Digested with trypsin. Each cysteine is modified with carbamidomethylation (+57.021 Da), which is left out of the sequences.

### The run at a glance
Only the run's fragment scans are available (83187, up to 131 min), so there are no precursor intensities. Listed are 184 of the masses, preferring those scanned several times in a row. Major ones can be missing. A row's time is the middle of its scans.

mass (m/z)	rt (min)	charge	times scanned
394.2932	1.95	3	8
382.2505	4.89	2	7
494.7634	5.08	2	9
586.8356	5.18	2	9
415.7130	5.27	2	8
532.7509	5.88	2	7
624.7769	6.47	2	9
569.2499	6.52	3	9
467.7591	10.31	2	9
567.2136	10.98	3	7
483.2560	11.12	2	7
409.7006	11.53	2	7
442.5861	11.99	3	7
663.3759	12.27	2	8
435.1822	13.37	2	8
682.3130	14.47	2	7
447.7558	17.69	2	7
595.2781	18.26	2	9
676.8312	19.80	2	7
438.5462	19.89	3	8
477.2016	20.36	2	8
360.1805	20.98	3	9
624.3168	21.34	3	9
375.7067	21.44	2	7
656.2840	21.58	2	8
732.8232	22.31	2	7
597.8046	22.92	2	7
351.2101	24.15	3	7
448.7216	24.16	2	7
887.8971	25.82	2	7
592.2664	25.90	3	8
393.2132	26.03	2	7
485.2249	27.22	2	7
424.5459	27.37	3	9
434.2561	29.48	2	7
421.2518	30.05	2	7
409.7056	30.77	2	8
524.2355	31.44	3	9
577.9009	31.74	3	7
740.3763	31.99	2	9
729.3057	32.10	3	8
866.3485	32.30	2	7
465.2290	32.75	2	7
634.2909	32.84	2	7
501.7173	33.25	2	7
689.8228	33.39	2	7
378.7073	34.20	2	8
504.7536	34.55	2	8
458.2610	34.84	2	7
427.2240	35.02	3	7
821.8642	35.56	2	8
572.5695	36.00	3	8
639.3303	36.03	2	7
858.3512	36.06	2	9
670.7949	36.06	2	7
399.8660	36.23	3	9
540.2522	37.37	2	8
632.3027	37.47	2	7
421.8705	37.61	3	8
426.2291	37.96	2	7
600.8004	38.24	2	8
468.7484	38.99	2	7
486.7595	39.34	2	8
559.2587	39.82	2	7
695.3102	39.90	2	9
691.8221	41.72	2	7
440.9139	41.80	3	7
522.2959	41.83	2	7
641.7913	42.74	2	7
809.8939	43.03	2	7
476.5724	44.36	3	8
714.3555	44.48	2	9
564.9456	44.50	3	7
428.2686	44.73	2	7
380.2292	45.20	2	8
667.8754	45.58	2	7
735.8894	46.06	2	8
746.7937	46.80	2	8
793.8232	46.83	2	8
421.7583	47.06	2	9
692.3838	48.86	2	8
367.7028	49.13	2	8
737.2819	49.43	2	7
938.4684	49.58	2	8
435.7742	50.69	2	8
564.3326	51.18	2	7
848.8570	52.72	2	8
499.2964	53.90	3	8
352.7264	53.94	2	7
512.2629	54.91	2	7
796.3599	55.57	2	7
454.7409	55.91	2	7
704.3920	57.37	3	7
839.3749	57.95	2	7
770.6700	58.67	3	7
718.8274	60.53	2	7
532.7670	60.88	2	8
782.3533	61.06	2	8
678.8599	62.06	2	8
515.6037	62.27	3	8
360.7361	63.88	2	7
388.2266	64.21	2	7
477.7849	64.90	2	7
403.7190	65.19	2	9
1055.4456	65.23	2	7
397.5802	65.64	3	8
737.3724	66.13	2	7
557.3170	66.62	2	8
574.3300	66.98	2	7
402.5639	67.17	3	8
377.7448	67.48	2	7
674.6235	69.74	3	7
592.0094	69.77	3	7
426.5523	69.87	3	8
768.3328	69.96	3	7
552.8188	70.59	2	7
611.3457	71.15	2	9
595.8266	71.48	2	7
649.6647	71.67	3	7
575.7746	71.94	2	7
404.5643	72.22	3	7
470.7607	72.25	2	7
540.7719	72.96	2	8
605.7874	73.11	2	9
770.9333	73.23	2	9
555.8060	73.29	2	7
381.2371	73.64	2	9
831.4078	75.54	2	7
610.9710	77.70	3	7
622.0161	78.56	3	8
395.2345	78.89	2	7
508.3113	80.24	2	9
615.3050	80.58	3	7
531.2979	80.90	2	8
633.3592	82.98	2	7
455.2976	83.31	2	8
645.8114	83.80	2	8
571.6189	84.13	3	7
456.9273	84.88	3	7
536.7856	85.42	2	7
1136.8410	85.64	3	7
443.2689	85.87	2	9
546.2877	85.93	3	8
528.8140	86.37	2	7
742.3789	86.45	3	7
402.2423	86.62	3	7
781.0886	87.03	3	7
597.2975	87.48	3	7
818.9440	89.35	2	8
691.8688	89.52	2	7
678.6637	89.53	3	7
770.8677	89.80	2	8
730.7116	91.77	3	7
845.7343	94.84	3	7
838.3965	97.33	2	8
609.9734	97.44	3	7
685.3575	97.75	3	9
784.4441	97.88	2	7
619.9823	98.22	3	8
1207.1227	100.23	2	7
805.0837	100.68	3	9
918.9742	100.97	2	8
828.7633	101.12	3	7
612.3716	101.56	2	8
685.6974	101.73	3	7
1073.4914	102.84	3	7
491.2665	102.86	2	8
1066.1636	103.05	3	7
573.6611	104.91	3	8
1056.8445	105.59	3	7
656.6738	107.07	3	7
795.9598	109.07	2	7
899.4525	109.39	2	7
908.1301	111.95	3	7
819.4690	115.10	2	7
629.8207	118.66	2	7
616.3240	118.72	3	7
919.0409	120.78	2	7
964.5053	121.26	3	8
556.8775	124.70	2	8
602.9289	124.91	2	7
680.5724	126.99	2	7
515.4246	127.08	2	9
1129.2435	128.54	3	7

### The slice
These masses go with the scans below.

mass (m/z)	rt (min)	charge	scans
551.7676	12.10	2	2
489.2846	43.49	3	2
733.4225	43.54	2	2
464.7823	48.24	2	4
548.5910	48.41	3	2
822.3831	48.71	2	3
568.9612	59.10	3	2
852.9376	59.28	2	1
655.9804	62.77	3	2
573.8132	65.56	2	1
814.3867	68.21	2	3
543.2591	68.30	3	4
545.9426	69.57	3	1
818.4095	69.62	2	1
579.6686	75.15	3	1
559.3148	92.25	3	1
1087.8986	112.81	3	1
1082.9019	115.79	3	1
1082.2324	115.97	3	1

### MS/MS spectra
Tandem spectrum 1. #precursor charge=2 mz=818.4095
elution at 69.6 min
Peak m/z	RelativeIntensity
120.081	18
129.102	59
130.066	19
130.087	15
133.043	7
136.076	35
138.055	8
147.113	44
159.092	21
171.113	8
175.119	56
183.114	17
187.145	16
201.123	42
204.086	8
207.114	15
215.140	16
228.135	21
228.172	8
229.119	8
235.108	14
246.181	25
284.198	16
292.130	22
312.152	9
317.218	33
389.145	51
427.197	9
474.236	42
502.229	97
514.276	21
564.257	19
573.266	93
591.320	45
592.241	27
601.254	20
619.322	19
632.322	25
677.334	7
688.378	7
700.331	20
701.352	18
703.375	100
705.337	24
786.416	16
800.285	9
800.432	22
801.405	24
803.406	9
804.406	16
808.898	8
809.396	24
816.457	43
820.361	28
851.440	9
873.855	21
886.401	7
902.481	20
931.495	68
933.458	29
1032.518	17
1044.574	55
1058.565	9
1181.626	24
Fragment annotation: y(1) 175.12 | y(7) 703.38 | y(8) 816.46 | y(9) 931.50 | y(10) 1044.57 | y(11) 1181.63 | y(11)++ 591.32 | y(13)++ 701.35 | b(2) 235.11 | b(3) 292.13 | b(5) 592.24 | b(6) 705.34 | b(7) 820.36 | b(8) 933.46 | y(10)-NH3++ 514.28 | a(2) 207.11 | a(5) 564.26 | prec-H2O++ 809.40 | imm Y 136.08
Best candidate: AYGYHLDIPSGTSVR
Conf.: 0.99

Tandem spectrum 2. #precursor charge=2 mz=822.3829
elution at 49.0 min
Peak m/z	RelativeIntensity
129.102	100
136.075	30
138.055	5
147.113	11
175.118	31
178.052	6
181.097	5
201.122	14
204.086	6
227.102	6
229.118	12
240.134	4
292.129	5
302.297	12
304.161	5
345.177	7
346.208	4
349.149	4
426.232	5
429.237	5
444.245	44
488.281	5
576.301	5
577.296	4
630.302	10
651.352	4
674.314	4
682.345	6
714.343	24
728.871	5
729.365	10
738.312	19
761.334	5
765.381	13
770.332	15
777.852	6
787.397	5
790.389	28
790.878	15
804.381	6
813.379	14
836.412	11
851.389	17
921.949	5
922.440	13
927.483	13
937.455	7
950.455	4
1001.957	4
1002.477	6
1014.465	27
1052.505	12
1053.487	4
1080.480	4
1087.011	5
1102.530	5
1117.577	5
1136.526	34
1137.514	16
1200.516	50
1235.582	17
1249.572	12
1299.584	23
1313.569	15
Fragment annotation: y(1) 175.12 | y(2) 304.16 | y(6) 738.31 | y(7) 851.39 | y(10) 1200.52 | y(11) 1299.58 | y(12)++ 714.34 | b(3) 345.18 | b(4) 444.25 | b(6) 630.30 | y(7)-CH4SO 787.40 | y(8)-CH4SO 950.46 | y(10)-CH4SO 1136.53 | y(11)-CH4SO 1235.58 | y(12)-CH4SO++ 682.35 | b(4)-H2O 426.23 | prec-H2O++ 813.38 | imm Y 136.08
Best candidate: SEKVGEYISEAM(ox)ER
Conf.: 0.99

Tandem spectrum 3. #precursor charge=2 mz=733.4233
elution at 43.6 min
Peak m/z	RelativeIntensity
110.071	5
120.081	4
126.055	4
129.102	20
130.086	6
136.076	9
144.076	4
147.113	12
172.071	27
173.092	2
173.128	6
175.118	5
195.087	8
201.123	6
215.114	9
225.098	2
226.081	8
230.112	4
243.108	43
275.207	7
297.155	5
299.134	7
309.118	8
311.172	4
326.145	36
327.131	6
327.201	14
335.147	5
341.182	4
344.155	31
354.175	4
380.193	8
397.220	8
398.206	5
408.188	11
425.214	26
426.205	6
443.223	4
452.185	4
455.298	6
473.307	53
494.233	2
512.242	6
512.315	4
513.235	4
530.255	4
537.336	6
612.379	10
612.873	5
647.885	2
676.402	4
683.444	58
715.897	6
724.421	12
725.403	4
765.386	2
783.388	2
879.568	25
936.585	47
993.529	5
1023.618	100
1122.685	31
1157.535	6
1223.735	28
Fragment annotation: y(1) 147.11 | y(2) 275.21 | y(4) 473.31 | y(6) 683.44 | y(8) 879.57 | y(9) 936.59 | y(10) 1023.62 | y(10)++ 512.32 | y(11) 1122.69 | y(12) 1223.74 | y(13)++ 647.89 | y(14)++ 676.40 | b(2) 172.07 | b(3) 243.11 | b(4) 344.16 | b(5) 443.22 | b(6) 530.26 | b(11) 993.53 | y(1)-H2O 129.10 | y(1)-NH3 130.09 | y(4)-H2O 455.30 | b(3)-H2O 225.10 | b(3)-NH3 226.08 | b(4)-H2O 326.15 | b(4)-NH3 327.13 | b(5)-H2O 425.21 | b(6)-H2O 512.24 | b(9)-H2O 765.39 | a(2) 144.08 | a(3) 215.11 | prec-H2O++ 724.42 | internal AT 173.09 | internal TV-CO 173.13 | internal TV 201.12 | internal GAT 230.11 | internal PTK 327.20 | internal VSGP 341.18 | internal PLPTK 537.34
Best candidate: NGATVSGPVPLPTKK
Conf.: 0.99

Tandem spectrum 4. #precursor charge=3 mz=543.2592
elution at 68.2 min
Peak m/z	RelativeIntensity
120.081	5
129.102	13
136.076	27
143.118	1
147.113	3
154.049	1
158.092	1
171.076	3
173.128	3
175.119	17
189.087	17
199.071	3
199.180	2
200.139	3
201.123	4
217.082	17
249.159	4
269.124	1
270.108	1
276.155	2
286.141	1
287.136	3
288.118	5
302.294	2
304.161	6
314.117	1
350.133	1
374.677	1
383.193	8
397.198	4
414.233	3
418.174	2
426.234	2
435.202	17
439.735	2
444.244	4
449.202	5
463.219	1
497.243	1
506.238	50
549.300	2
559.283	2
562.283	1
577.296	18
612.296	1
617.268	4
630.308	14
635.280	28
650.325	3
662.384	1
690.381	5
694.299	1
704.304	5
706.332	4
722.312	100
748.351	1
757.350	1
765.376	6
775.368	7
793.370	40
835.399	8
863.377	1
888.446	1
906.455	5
Against scan 2, the neutral mass is about 16.00 Da lighter. Shared peaks include scan 2's b(4), b(6), y(1) and y(2). Shifted by that mass: scan 2's y(6) to 722.31, y(7) to 835.40.
Fragment annotation: y(1) 175.12 | y(2) 304.16 | y(3) 435.20 | y(4) 506.24 | y(5) 635.28 | y(6) 722.31 | y(7) 835.40 | b(2) 217.08 | b(4) 444.24 | b(6) 630.31 | b(7) 793.37 | b(8) 906.46 | b(9)++ 497.24 | y(1)-NH3 158.09 | y(2)-NH3 287.14 | y(3)-NH3 418.17 | y(5)-H2O 617.27 | y(6)-H2O 704.30 | b(2)-H2O 199.07 | b(4)-H2O 426.23 | b(6)-H2O 612.30 | b(7)-H2O 775.37 | b(8)-H2O 888.45 | a(2) 189.09 | a(7) 765.38 | internal IS-CO 173.13 | internal IS 201.12 | internal SEA-H2O 270.11 | internal VGE 286.14 | internal SEA 288.12 | internal GEY 350.13 | internal EKVG 414.23 | internal VGEY 449.20 | internal GEYI 463.22 | imm Y 136.08
Best candidate: SEKVGEYISEAMER
Conf.: 0.99

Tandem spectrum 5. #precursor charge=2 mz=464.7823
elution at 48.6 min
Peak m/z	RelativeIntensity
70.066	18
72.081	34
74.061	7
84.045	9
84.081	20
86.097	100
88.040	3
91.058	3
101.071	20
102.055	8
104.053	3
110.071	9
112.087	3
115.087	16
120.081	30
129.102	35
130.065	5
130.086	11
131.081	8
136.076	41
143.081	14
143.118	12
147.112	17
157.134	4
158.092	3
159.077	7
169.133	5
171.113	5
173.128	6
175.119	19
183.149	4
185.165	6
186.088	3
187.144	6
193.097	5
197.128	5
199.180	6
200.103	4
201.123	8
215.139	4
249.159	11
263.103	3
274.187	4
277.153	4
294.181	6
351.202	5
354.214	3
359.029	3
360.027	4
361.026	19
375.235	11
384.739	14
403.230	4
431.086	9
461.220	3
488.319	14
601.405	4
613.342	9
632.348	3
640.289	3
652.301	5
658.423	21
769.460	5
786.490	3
Fragment annotation: y(1) 175.12 | y(2) 274.19 | y(3) 375.24 | y(4) 488.32 | y(5) 601.41 | y(6) 658.42 | y(7) 786.49 | b(2) 143.08 | y(1)-NH3 158.09 | y(7)-NH3 769.46 | y(7)-H2O++ 384.74 | a(2) 115.09 | imm V 72.08 | imm T 74.06 | imm Q-NH3 84.05 | imm L/I 86.10 | imm Q 101.07 | imm R-NH3 112.09
Best candidate: AAQGILTVR
Conf.: 0.99

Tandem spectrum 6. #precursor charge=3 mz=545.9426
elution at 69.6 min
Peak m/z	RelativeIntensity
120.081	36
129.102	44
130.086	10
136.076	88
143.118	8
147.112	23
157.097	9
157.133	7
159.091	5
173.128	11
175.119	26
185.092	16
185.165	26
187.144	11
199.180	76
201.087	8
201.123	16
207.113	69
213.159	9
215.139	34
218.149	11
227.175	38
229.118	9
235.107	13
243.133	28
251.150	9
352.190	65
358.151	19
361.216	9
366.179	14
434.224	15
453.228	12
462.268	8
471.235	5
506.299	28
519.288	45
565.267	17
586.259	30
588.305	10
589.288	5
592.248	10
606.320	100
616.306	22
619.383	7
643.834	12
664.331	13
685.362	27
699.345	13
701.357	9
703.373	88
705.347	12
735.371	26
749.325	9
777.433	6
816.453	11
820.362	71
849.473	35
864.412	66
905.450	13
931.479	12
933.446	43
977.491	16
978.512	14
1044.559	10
Same neutral mass as scan 1, at another charge and at about the same time. The peaks in common include scan 1's b(7), b(8), y(1), y(7), y(8), y(9), y(10) and y(13)++.
Fragment annotation: y(1) 175.12 | y(3) 361.22 | y(4) 462.27 | y(5) 519.29 | y(6) 606.32 | y(7) 703.37 | y(7)++ 352.19 | y(8) 816.45 | y(9) 931.48 | y(10) 1044.56 | y(13)++ 701.36 | b(2) 235.11 | b(5) 592.25 | b(7) 820.36 | b(8) 933.45 | y(6)-H2O 588.31 | y(6)-NH3 589.29 | y(7)-H2O 685.36 | y(12)-NH3++ 664.33 | a(2) 207.11 | a(8) 905.45 | internal PS-CO 157.10 | internal PS 185.09 | internal LD-CO 201.12 | internal LD 229.12 | internal HL 251.15 | internal GYH 358.15 | internal HLD 366.18 | internal GYHL 471.24 | imm Y 136.08
Best candidate: AYGYHLDIPSGTSVR
Conf.: 0.99

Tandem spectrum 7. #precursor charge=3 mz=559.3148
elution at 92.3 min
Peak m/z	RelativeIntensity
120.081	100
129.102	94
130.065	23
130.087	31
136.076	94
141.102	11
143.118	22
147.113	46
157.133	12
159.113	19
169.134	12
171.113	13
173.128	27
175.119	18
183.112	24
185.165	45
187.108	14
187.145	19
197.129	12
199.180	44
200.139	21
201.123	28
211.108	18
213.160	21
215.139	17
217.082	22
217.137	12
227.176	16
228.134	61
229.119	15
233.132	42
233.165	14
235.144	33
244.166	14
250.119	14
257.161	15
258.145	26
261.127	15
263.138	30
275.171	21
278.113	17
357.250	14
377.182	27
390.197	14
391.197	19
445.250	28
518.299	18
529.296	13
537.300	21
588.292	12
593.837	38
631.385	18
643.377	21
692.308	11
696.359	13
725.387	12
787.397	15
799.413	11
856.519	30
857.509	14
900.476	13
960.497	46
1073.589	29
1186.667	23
Fragment annotation: y(1) 147.11 | y(2) 275.17 | y(3) 390.20 | y(4) 518.30 | y(5) 631.39 | y(8) 960.50 | y(9) 1073.59 | y(9)++ 537.30 | y(10) 1186.67 | y(10)++ 593.84 | y(11)++ 643.38 | b(2) 228.13 | b(3) 391.20 | y(1)-H2O 129.10 | y(1)-NH3 130.09 | y(2)-H2O 257.16 | y(2)-NH3 258.15 | b(2)-NH3 211.11 | a(2) 200.14 | internal NYV 377.18 | imm Y 136.08
Best candidate: INYVIIDDVIKDQK
Conf.: 0.99

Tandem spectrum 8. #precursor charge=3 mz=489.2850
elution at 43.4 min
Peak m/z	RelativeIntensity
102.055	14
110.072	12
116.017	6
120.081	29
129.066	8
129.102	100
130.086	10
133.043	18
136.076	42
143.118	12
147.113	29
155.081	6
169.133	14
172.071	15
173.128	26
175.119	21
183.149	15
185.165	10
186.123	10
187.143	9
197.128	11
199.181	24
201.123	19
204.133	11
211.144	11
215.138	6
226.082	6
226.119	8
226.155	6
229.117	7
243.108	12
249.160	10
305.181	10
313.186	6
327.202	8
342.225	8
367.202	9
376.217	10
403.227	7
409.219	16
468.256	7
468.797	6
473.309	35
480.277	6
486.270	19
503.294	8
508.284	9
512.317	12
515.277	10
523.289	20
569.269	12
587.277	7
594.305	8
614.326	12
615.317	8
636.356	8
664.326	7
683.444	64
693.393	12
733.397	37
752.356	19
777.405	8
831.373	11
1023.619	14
The same neutral mass as scan 3, at another charge and at about the same time. The peaks in common include scan 3's b(2), b(3), y(1), y(4), y(6), y(10) and y(10)++.
Fragment annotation: y(1) 147.11 | y(4) 473.31 | y(6) 683.44 | y(6)++ 342.23 | y(9)++ 468.80 | y(10) 1023.62 | y(10)++ 512.32 | b(2) 172.07 | b(3) 243.11 | b(7) 587.28 | y(1)-H2O 129.10 | y(1)-NH3 130.09 | b(3)-NH3 226.08 | b(7)-H2O 569.27 | internal PTK 327.20
Best candidate: NGATVSGPVPLPTKK
Conf.: 0.99

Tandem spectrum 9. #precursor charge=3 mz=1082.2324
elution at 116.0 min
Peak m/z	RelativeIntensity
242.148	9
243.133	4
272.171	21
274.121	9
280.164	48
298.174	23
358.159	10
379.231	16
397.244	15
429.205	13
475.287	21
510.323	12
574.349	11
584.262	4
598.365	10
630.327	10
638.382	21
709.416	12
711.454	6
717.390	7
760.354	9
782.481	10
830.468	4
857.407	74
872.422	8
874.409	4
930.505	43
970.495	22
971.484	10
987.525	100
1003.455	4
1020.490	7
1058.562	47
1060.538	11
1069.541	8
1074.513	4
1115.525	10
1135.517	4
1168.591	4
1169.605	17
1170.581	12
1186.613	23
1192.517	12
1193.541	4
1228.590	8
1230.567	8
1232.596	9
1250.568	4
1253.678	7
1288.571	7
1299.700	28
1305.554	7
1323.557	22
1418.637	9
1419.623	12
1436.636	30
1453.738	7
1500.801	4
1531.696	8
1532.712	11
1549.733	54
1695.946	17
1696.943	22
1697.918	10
Fragment annotation: y(4) 475.29 | y(5) 574.35 | y(8) 930.51 | y(9) 987.53 | y(10) 1058.56 | y(11) 1186.61 | y(12) 1299.70 | y(16) 1695.95 | b(6) 630.33 | b(9) 1020.49 | b(10) 1135.52 | b(11) 1192.52 | b(12) 1323.56 | b(13) 1436.64 | b(14) 1549.73 | y(9)-NH3 970.50 | y(11)-NH3 1169.61 | b(8)-NH3 874.41 | b(9)-NH3 1003.46 | b(12)-H2O 1305.55 | b(13)-H2O 1418.64 | b(13)-NH3 1419.62 | b(14)-NH3 1532.71 | internal QI 242.15 | internal PVT-H2O 280.16 | internal PVT 298.17 | internal PVTV 397.24 | internal PVTVL 510.32 | internal PVTVLQ 638.38 | y(16) isotope 1696.94
Best candidate: VGMTQIFNEDGMLIPVTVLQAGPCVVTQVK
Conf.: 0.90

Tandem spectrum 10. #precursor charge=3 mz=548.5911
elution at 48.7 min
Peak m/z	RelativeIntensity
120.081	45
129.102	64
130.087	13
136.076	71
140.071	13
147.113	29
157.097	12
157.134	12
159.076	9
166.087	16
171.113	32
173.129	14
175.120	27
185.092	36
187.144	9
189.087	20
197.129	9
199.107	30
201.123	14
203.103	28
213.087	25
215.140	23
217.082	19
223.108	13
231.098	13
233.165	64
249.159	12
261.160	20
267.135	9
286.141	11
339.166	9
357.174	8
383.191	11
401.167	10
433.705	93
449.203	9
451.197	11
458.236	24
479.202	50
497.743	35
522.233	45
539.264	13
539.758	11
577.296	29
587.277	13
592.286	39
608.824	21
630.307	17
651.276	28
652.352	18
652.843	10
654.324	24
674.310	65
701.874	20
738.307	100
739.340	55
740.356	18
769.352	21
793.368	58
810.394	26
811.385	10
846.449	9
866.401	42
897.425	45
Same neutral mass as scan 2, in a different charge state and at about the same time. Recurring here: that scan's b(6), y(1) and y(6).
Fragment annotation: y(1) 175.12 | y(3) 451.20 | y(4) 522.23 | y(5) 651.28 | y(6) 738.31 | b(2) 217.08 | b(6) 630.31 | b(7) 793.37 | y(4)-CH4SO 458.24 | y(5)-CH4SO 587.28 | y(6)-CH4SO 674.31 | a(2) 189.09 | internal VGEY 449.20 | imm Y 136.08
Best candidate: SEKVGEYISEAM(ox)ER
Conf.: 0.99
Further peaks fit a co-eluting peptide: TPSAFLGSCR (2+, m/z 548.27): b(2) 199.11 | b(3) 286.14 | b(4) 357.17 | y(4) 479.20 | y(5) 592.29 | y(7) 810.39 | y(8) 897.43

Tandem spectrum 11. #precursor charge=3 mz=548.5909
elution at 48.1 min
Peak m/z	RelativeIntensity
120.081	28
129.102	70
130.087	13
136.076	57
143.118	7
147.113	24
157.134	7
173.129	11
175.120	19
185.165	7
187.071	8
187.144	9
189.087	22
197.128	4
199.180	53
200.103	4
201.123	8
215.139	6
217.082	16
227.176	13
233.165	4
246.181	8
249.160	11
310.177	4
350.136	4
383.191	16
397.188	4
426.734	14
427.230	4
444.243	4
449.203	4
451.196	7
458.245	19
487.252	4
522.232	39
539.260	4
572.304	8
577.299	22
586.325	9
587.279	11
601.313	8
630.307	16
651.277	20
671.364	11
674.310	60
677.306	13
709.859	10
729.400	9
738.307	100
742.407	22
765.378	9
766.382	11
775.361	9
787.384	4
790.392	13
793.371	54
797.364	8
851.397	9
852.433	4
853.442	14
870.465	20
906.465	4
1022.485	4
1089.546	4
Same neutral mass as scan 2, in a different charge state. The peaks in common include that scan's b(4), b(6), y(1), y(6) and y(7).
Fragment annotation: y(1) 175.12 | y(3) 451.20 | y(4) 522.23 | y(5) 651.28 | y(6) 738.31 | y(7) 851.40 | b(2) 217.08 | b(4) 444.24 | b(6) 630.31 | b(7) 793.37 | b(7)++ 397.19 | b(8) 906.47 | y(5)-CH4SO 587.28 | y(6)-CH4SO 674.31 | b(7)-H2O 775.36 | a(2) 189.09 | a(7) 765.38 | internal GEY 350.14 | internal VGEY 449.20 | imm Y 136.08
Best candidate: SEKVGEYISEAM(ox)ER
Conf.: 0.99

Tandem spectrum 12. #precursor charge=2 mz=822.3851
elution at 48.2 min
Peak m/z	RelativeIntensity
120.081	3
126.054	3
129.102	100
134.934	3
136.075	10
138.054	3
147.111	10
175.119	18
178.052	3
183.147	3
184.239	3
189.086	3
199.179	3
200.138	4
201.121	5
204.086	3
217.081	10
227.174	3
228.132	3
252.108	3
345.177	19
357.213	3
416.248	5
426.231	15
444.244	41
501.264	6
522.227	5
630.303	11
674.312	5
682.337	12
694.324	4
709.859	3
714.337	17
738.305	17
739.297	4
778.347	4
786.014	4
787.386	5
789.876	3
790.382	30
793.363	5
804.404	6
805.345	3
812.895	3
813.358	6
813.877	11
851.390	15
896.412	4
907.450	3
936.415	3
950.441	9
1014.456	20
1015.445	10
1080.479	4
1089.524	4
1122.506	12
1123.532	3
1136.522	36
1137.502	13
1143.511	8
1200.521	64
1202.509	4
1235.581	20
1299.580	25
The same neutral mass as scan 10, at another charge and at about the same time. The peaks in common include that scan's b(2), b(6), b(7), y(1), y(4) and y(6).
Fragment annotation: y(1) 175.12 | y(4) 522.23 | y(6) 738.31 | y(7) 851.39 | y(8) 1014.46 | y(9) 1143.51 | y(10) 1200.52 | y(11) 1299.58 | y(12)++ 714.34 | b(2) 217.08 | b(3) 345.18 | b(4) 444.24 | b(5) 501.26 | b(6) 630.30 | b(7) 793.36 | y(6)-CH4SO 674.31 | y(7)-CH4SO 787.39 | y(10)-CH4SO 1136.52 | y(11)-CH4SO 1235.58 | b(4)-H2O 426.23 | a(2) 189.09 | a(4) 416.25 | prec-CH4SO++ 790.38 | prec-NH3++ 813.88 | internal IS 201.12 | internal EKV 357.21 | imm Y 136.08
Best candidate: SEKVGEYISEAM(ox)ER
Conf.: 0.99

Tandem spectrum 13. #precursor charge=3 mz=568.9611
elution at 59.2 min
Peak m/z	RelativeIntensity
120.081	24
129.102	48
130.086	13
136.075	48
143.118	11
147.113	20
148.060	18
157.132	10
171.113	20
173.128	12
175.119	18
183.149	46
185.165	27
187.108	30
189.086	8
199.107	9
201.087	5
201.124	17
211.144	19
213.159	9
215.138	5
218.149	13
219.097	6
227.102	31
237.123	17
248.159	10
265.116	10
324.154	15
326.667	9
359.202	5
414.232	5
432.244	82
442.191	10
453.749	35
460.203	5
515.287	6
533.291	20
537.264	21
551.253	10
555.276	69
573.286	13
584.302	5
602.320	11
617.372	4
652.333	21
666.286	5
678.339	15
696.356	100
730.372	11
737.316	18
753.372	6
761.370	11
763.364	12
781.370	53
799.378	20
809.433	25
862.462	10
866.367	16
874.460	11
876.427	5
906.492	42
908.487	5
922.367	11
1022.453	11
Fragment annotation: y(1) 147.11 | y(2) 248.16 | y(4) 432.24 | y(5) 533.29 | y(6) 696.36 | y(7) 809.43 | y(8) 906.49 | y(8)++ 453.75 | b(4) 460.20 | b(5) 573.29 | b(7) 799.38 | y(1)-H2O 129.10 | y(1)-NH3 130.09 | y(4)-H2O 414.23 | y(6)-H2O 678.34 | b(4)-H2O 442.19 | b(5)-H2O 555.28 | b(6)-H2O 652.33 | b(6)-H2O++ 326.67 | b(7)-H2O 781.37 | a(2) 189.09 | internal TP-CO 171.11 | internal LP-CO 183.15 | internal TP 199.11 | internal LP 211.14 | internal PE 227.10 | internal YT-CO 237.12 | internal YT 265.12 | internal PEP 324.15 | imm Y 136.08
Best candidate: ESDKLPEPIYTPSTK
Conf.: 0.99

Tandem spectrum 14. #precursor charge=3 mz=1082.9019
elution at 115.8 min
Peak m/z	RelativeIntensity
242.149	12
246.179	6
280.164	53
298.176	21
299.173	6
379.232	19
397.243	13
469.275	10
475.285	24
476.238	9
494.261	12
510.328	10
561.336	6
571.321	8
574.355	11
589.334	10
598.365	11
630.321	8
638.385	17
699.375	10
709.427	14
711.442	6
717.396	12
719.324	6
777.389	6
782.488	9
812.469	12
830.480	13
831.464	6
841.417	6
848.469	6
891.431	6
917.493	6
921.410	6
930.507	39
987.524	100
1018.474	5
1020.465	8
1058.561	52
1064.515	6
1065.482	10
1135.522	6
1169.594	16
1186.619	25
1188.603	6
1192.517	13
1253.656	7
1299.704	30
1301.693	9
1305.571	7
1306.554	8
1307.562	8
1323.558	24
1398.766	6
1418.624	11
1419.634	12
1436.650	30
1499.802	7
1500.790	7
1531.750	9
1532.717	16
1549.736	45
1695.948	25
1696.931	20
Fragment annotation: y(2) 246.18 | y(4) 475.29 | y(5) 574.36 | y(8) 930.51 | y(9) 987.52 | y(9)++ 494.26 | y(10) 1058.56 | y(11) 1186.62 | y(12) 1299.70 | y(13) 1398.77 | y(14) 1499.80 | y(16) 1695.95 | y(16)++ 848.47 | b(6) 630.32 | b(7) 777.39 | b(8) 891.43 | b(9) 1020.47 | b(10) 1135.52 | b(11) 1192.52 | b(12) 1323.56 | b(13) 1436.65 | b(14) 1549.74 | y(11)-NH3 1169.59 | b(12)-H2O 1305.57 | b(12)-NH3 1306.55 | b(13)-H2O 1418.62 | b(13)-NH3 1419.63 | b(14)-NH3 1532.72 | internal QI 242.15 | internal PVT-H2O 280.16 | internal PVT 298.18 | internal PVTV 397.24 | internal PVTVL 510.33 | internal PVTVLQ 638.39 | b(12)-NH3 isotope 1307.56
Best candidate: VGMTQIFNEDGMLIPVTVLQAGPCVVTQVK with an M+2 precursor
Conf.: 0.99

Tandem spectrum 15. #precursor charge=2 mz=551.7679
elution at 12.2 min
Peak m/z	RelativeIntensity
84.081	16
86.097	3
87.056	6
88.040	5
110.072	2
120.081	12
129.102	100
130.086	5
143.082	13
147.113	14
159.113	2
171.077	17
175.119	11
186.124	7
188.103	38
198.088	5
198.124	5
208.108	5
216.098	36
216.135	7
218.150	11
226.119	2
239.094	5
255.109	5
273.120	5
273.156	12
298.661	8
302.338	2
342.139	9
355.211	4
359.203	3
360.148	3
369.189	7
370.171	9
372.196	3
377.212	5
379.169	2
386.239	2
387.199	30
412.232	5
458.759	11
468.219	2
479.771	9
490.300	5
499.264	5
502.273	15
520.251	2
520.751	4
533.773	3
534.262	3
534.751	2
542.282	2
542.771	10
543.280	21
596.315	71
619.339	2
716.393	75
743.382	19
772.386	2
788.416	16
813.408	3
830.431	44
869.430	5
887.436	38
Fragment annotation: y(1) 147.11 | y(2) 218.15 | y(3) 355.21 | y(4) 412.23 | y(5) 499.26 | y(6) 596.32 | y(6)++ 298.66 | y(7) 743.38 | y(7)++ 372.20 | y(9) 887.44 | b(2) 216.10 | b(3) 273.12 | b(4) 360.15 | y(1)-H2O 129.10 | y(1)-NH3 130.09 | y(9)-H2O 869.43 | b(2)-H2O 198.09 | b(3)-H2O 255.11 | b(4)-H2O 342.14 | a(1) 87.06 | a(2) 188.10 | internal PSGH 379.17 | imm K-NH3 84.08 | imm H 110.07 | imm F 120.08
Best candidate: NTGSFPSGHAK
Conf.: 0.99

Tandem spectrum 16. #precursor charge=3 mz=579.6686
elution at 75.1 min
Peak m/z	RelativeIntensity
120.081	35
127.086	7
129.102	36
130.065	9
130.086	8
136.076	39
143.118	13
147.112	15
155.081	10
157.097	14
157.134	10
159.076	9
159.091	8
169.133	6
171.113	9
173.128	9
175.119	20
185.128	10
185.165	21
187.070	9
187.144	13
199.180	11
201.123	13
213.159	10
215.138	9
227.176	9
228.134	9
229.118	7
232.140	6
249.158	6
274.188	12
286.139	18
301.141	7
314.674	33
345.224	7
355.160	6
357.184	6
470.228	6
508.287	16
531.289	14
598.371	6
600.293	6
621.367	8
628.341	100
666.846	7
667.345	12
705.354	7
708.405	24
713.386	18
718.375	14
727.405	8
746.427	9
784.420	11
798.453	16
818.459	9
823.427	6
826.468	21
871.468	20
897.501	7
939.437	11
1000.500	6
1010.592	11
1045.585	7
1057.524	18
Fragment annotation: y(1) 175.12 | y(2) 274.19 | y(5) 531.29 | y(6) 628.34 | y(6)++ 314.67 | y(7) 727.41 | y(8) 798.45 | b(2) 227.18 | b(6) 713.39 | b(7) 826.47 | b(9) 1010.59 | b(3)-H2O++ 169.13 | a(2) 199.18 | internal PGAE 355.16
Best candidate: LIKENDIIAVPGAEVR
Conf.: 0.99

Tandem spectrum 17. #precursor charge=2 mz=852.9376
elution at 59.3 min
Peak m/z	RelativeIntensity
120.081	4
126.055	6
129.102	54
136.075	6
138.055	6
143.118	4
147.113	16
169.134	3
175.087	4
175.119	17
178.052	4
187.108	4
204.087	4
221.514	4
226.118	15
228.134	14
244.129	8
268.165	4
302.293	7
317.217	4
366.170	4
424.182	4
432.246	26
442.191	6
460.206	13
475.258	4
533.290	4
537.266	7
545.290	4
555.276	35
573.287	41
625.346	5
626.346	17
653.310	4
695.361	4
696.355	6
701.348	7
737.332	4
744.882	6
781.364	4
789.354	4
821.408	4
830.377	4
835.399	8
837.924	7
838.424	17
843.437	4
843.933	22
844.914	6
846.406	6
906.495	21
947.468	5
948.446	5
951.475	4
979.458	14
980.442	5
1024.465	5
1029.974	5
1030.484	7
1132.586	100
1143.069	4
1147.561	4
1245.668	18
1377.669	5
The same neutral mass as scan 13, at another charge and at about the same time. Shared peaks include that scan's b(4), b(5), y(1), y(4), y(5), y(6) and y(8).
Fragment annotation: y(1) 147.11 | y(4) 432.25 | y(5) 533.29 | y(6) 696.36 | y(8) 906.50 | y(10) 1132.59 | y(11) 1245.67 | b(4) 460.21 | b(5) 573.29 | y(1)-H2O 129.10 | b(4)-H2O 442.19 | b(5)-H2O 555.28 | b(6)-NH3 653.31 | b(7)-H2O 781.36 | a(5) 545.29 | prec-H2O++ 843.93 | internal DK 244.13 | internal PEPIYT 701.35 | imm Y 136.08
Best candidate: ESDKLPEPIYTPSTK
Conf.: 0.99

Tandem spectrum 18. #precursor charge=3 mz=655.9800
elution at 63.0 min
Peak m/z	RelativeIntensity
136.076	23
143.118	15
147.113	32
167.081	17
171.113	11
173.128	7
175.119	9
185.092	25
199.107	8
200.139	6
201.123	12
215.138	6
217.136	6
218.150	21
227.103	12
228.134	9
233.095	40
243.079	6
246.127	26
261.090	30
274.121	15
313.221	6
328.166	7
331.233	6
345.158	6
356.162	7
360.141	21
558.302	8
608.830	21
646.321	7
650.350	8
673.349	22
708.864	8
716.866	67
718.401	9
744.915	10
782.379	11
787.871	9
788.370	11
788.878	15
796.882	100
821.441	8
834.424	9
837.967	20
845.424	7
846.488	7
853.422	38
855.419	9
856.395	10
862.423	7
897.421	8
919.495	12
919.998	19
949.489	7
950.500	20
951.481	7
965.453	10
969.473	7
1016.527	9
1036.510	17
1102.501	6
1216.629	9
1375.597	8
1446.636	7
Fragment annotation: y(1) 147.11 | y(2) 218.15 | y(3) 331.23 | y(9) 1016.53 | y(10)++ 558.30 | y(11)++ 608.83 | y(12)++ 673.35 | y(13)++ 716.87 | y(14)++ 796.88 | y(15)++ 853.42 | b(2) 261.09 | y(2)-H2O 200.14 | y(2)-NH3 201.12 | y(3)-H2O 313.22 | y(14)-H2O++ 787.87 | y(14)-NH3++ 788.37 | b(2)-H2O 243.08 | b(3)-H2O 356.16 | a(2) 233.10 | internal IC-CO 246.13 | internal IC 274.12 | y(14)-NH3++ isotope 788.88
Best candidate: EMICSETVEEREAALAK
Conf.: 0.99

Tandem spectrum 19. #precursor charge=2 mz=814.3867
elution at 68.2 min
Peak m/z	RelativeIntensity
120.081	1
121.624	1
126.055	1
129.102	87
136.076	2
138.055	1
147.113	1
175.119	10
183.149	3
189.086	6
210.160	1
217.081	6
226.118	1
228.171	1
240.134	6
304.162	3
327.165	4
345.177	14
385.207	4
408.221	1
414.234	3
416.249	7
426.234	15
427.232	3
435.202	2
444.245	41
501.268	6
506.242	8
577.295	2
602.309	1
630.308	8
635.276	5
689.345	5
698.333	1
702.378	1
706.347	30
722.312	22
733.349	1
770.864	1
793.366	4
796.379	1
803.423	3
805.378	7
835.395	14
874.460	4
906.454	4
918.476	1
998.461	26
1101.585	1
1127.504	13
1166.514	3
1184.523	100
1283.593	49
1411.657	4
The same neutral mass as scan 4, at another charge and at about the same time. Recurring here: scan 4's b(8), y(1), y(2), y(3), y(4), y(5), y(6) and y(7).
Fragment annotation: y(1) 175.12 | y(2) 304.16 | y(3) 435.20 | y(4) 506.24 | y(5) 635.28 | y(6) 722.31 | y(7) 835.40 | y(8) 998.46 | y(9) 1127.50 | y(10) 1184.52 | y(11) 1283.59 | y(12)++ 706.35 | y(13)++ 770.86 | b(2) 217.08 | b(3) 345.18 | b(4) 444.25 | b(5) 501.27 | b(6) 630.31 | b(7) 793.37 | b(8) 906.45 | y(10)-H2O 1166.51 | b(3)-H2O 327.17 | b(4)-H2O 426.23 | a(2) 189.09 | a(4) 416.25 | prec-H2O++ 805.38 | internal KV 228.17 | internal EKVG 414.23 | imm Y 136.08
Best candidate: SEKVGEYISEAMER
Conf.: 0.99

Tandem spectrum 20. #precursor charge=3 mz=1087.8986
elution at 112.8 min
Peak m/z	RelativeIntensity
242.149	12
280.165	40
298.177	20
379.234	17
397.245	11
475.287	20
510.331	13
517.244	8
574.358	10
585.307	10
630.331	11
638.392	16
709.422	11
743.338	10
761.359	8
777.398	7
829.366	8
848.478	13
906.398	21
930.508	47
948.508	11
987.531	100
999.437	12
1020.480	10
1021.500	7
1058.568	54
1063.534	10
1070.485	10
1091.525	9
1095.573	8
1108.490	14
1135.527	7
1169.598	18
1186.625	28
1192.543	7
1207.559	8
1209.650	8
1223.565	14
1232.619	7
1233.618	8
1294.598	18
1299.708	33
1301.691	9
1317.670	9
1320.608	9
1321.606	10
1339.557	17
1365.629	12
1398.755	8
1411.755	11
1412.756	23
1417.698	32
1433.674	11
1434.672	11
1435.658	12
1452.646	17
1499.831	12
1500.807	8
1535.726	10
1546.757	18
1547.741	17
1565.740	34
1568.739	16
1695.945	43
Fragment annotation: y(4) 475.29 | y(5) 574.36 | y(8) 930.51 | y(9) 987.53 | y(10) 1058.57 | y(11) 1186.63 | y(12) 1299.71 | y(14) 1499.83 | y(16) 1695.95 | y(16)++ 848.48 | b(5) 517.24 | b(6) 630.33 | b(7) 777.40 | b(9) 1020.48 | b(11) 1192.54 | b(12) 1339.56 | b(13) 1452.65 | b(14) 1565.74 | y(11)-NH3 1169.60 | y(11)-NH3++ 585.31 | b(14)-H2O 1547.74 | internal QI 242.15 | internal PVT-H2O 280.17 | internal PVT 298.18 | internal PVTV 397.25 | internal PVTVL 510.33 | internal PVTVLQ 638.39
Best candidate: VGMTQIFNEDGM(ox)LIPVTVLQAGPCVVTQVK with an M+1 precursor
Conf.: 0.99

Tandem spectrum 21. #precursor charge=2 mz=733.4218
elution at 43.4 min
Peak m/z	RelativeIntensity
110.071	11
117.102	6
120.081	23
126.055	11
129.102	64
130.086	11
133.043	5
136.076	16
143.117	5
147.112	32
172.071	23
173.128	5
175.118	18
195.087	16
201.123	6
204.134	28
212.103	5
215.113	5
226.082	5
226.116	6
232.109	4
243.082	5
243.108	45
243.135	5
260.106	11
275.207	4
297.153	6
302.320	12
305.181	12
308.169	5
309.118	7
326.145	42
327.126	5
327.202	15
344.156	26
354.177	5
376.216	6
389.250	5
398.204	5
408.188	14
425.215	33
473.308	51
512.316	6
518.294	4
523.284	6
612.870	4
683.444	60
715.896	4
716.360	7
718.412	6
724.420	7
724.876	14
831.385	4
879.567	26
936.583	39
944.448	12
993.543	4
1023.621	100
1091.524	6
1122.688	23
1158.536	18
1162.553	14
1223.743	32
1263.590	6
The same precursor as scan 3 and at about the same time. Recurring here: scan 3's y(4), y(6), y(8), y(9), y(10), y(10)++, y(11) and y(12).
Fragment annotation: y(1) 147.11 | y(2) 275.21 | y(4) 473.31 | y(6) 683.44 | y(8) 879.57 | y(9) 936.58 | y(10) 1023.62 | y(10)++ 512.32 | y(11) 1122.69 | y(12) 1223.74 | b(2) 172.07 | b(3) 243.11 | b(4) 344.16 | b(11) 993.54 | y(1)-H2O 129.10 | y(1)-NH3 130.09 | b(3)-NH3 226.08 | b(4)-H2O 326.15 | b(4)-NH3 327.13 | b(5)-H2O 425.22 | a(3) 215.11 | prec-H2O++ 724.42 | internal TV-CO 173.13 | internal TV 201.12 | internal PTK 327.20
Best candidate: NGATVSGPVPLPTKK
Conf.: 0.99

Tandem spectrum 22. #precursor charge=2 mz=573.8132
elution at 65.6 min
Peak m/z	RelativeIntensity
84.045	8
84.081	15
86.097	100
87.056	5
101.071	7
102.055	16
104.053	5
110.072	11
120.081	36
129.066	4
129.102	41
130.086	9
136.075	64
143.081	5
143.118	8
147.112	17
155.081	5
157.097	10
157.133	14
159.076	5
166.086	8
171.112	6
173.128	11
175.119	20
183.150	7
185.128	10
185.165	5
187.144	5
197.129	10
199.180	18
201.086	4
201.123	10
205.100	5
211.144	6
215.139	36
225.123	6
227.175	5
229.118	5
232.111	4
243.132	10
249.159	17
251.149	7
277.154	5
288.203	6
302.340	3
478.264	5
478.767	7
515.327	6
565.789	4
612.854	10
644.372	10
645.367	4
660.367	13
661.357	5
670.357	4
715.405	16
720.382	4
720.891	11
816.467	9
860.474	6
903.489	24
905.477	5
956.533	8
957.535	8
Fragment annotation: y(1) 175.12 | y(2) 288.20 | y(4) 515.33 | y(5) 644.37 | y(6) 715.41 | y(7) 816.47 | y(8) 903.49 | b(2) 243.13 | b(2)-H2O 225.12 | a(1) 102.06 | a(2) 215.14 | imm E-H2O 84.05 | imm L/I 86.10 | imm N 87.06
Best candidate: ELSTAENILR with an M+1 precursor
Conf.: 0.99

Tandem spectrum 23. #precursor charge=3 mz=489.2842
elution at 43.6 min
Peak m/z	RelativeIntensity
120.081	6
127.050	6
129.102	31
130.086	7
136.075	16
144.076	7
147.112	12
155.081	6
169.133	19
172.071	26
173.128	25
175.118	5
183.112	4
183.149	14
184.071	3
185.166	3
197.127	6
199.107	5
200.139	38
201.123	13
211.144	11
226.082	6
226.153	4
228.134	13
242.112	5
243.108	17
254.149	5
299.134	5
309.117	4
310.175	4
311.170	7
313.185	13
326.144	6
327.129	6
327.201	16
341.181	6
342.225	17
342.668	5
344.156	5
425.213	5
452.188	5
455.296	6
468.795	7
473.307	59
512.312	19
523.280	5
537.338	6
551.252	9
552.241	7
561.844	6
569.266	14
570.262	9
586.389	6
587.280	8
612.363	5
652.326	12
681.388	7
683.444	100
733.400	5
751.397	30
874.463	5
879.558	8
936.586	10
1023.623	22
Same neutral mass as scan 3, in a different charge state and at about the same time. Shared peaks include that scan's b(4), y(1), y(4), y(6), y(8), y(9), y(10) and y(10)++.
Fragment annotation: y(1) 147.11 | y(4) 473.31 | y(5) 586.39 | y(6) 683.44 | y(6)++ 342.23 | y(8) 879.56 | y(9) 936.59 | y(9)++ 468.80 | y(10) 1023.62 | y(10)++ 512.31 | y(11)++ 561.84 | b(2) 172.07 | b(3) 243.11 | b(4) 344.16 | b(7) 587.28 | y(1)-H2O 129.10 | y(1)-NH3 130.09 | y(4)-H2O 455.30 | b(3)-NH3 226.08 | b(4)-H2O 326.14 | b(4)-NH3 327.13 | b(5)-H2O 425.21 | b(7)-H2O 569.27 | a(2) 144.08 | internal GP 155.08 | internal PV-CO 169.13 | internal TV-CO 173.13 | internal TV-H2O 183.11 | internal PL-CO 183.15 | internal PV 197.13 | internal PT 199.11 | internal TV 201.12 | internal PL 211.14 | internal SGP 242.11 | internal GPV 254.15 | internal PTK 327.20 | internal VSGP 341.18 | internal PLPTK 537.34
Best candidate: NGATVSGPVPLPTKK
Conf.: 0.99

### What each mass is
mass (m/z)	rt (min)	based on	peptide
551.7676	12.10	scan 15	NTGSFPSGHAK
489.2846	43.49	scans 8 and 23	NGATVSGPVPLPTKK
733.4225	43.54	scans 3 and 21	NGATVSGPVPLPTKK
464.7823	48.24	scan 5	AAQGILTVR
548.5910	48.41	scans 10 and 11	SEKVGEYISEAM(ox)ER
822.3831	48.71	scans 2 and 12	SEKVGEYISEAM(ox)ER
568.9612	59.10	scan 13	ESDKLPEPIYTPSTK
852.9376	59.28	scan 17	ESDKLPEPIYTPSTK
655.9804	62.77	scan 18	EMICSETVEEREAALAK
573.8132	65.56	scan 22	ELSTAENILR with an M+1 precursor
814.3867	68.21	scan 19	SEKVGEYISEAMER
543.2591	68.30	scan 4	SEKVGEYISEAMER
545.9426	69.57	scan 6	AYGYHLDIPSGTSVR
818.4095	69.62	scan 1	AYGYHLDIPSGTSVR
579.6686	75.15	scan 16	LIKENDIIAVPGAEVR
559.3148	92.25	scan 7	INYVIIDDVIKDQK
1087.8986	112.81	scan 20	VGMTQIFNEDGM(ox)LIPVTVLQAGPCVVTQVK with an M+1 precursor
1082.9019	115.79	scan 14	VGMTQIFNEDGMLIPVTVLQAGPCVVTQVK with an M+2 precursor
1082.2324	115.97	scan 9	VGMTQIFNEDGMLIPVTVLQAGPCVVTQVK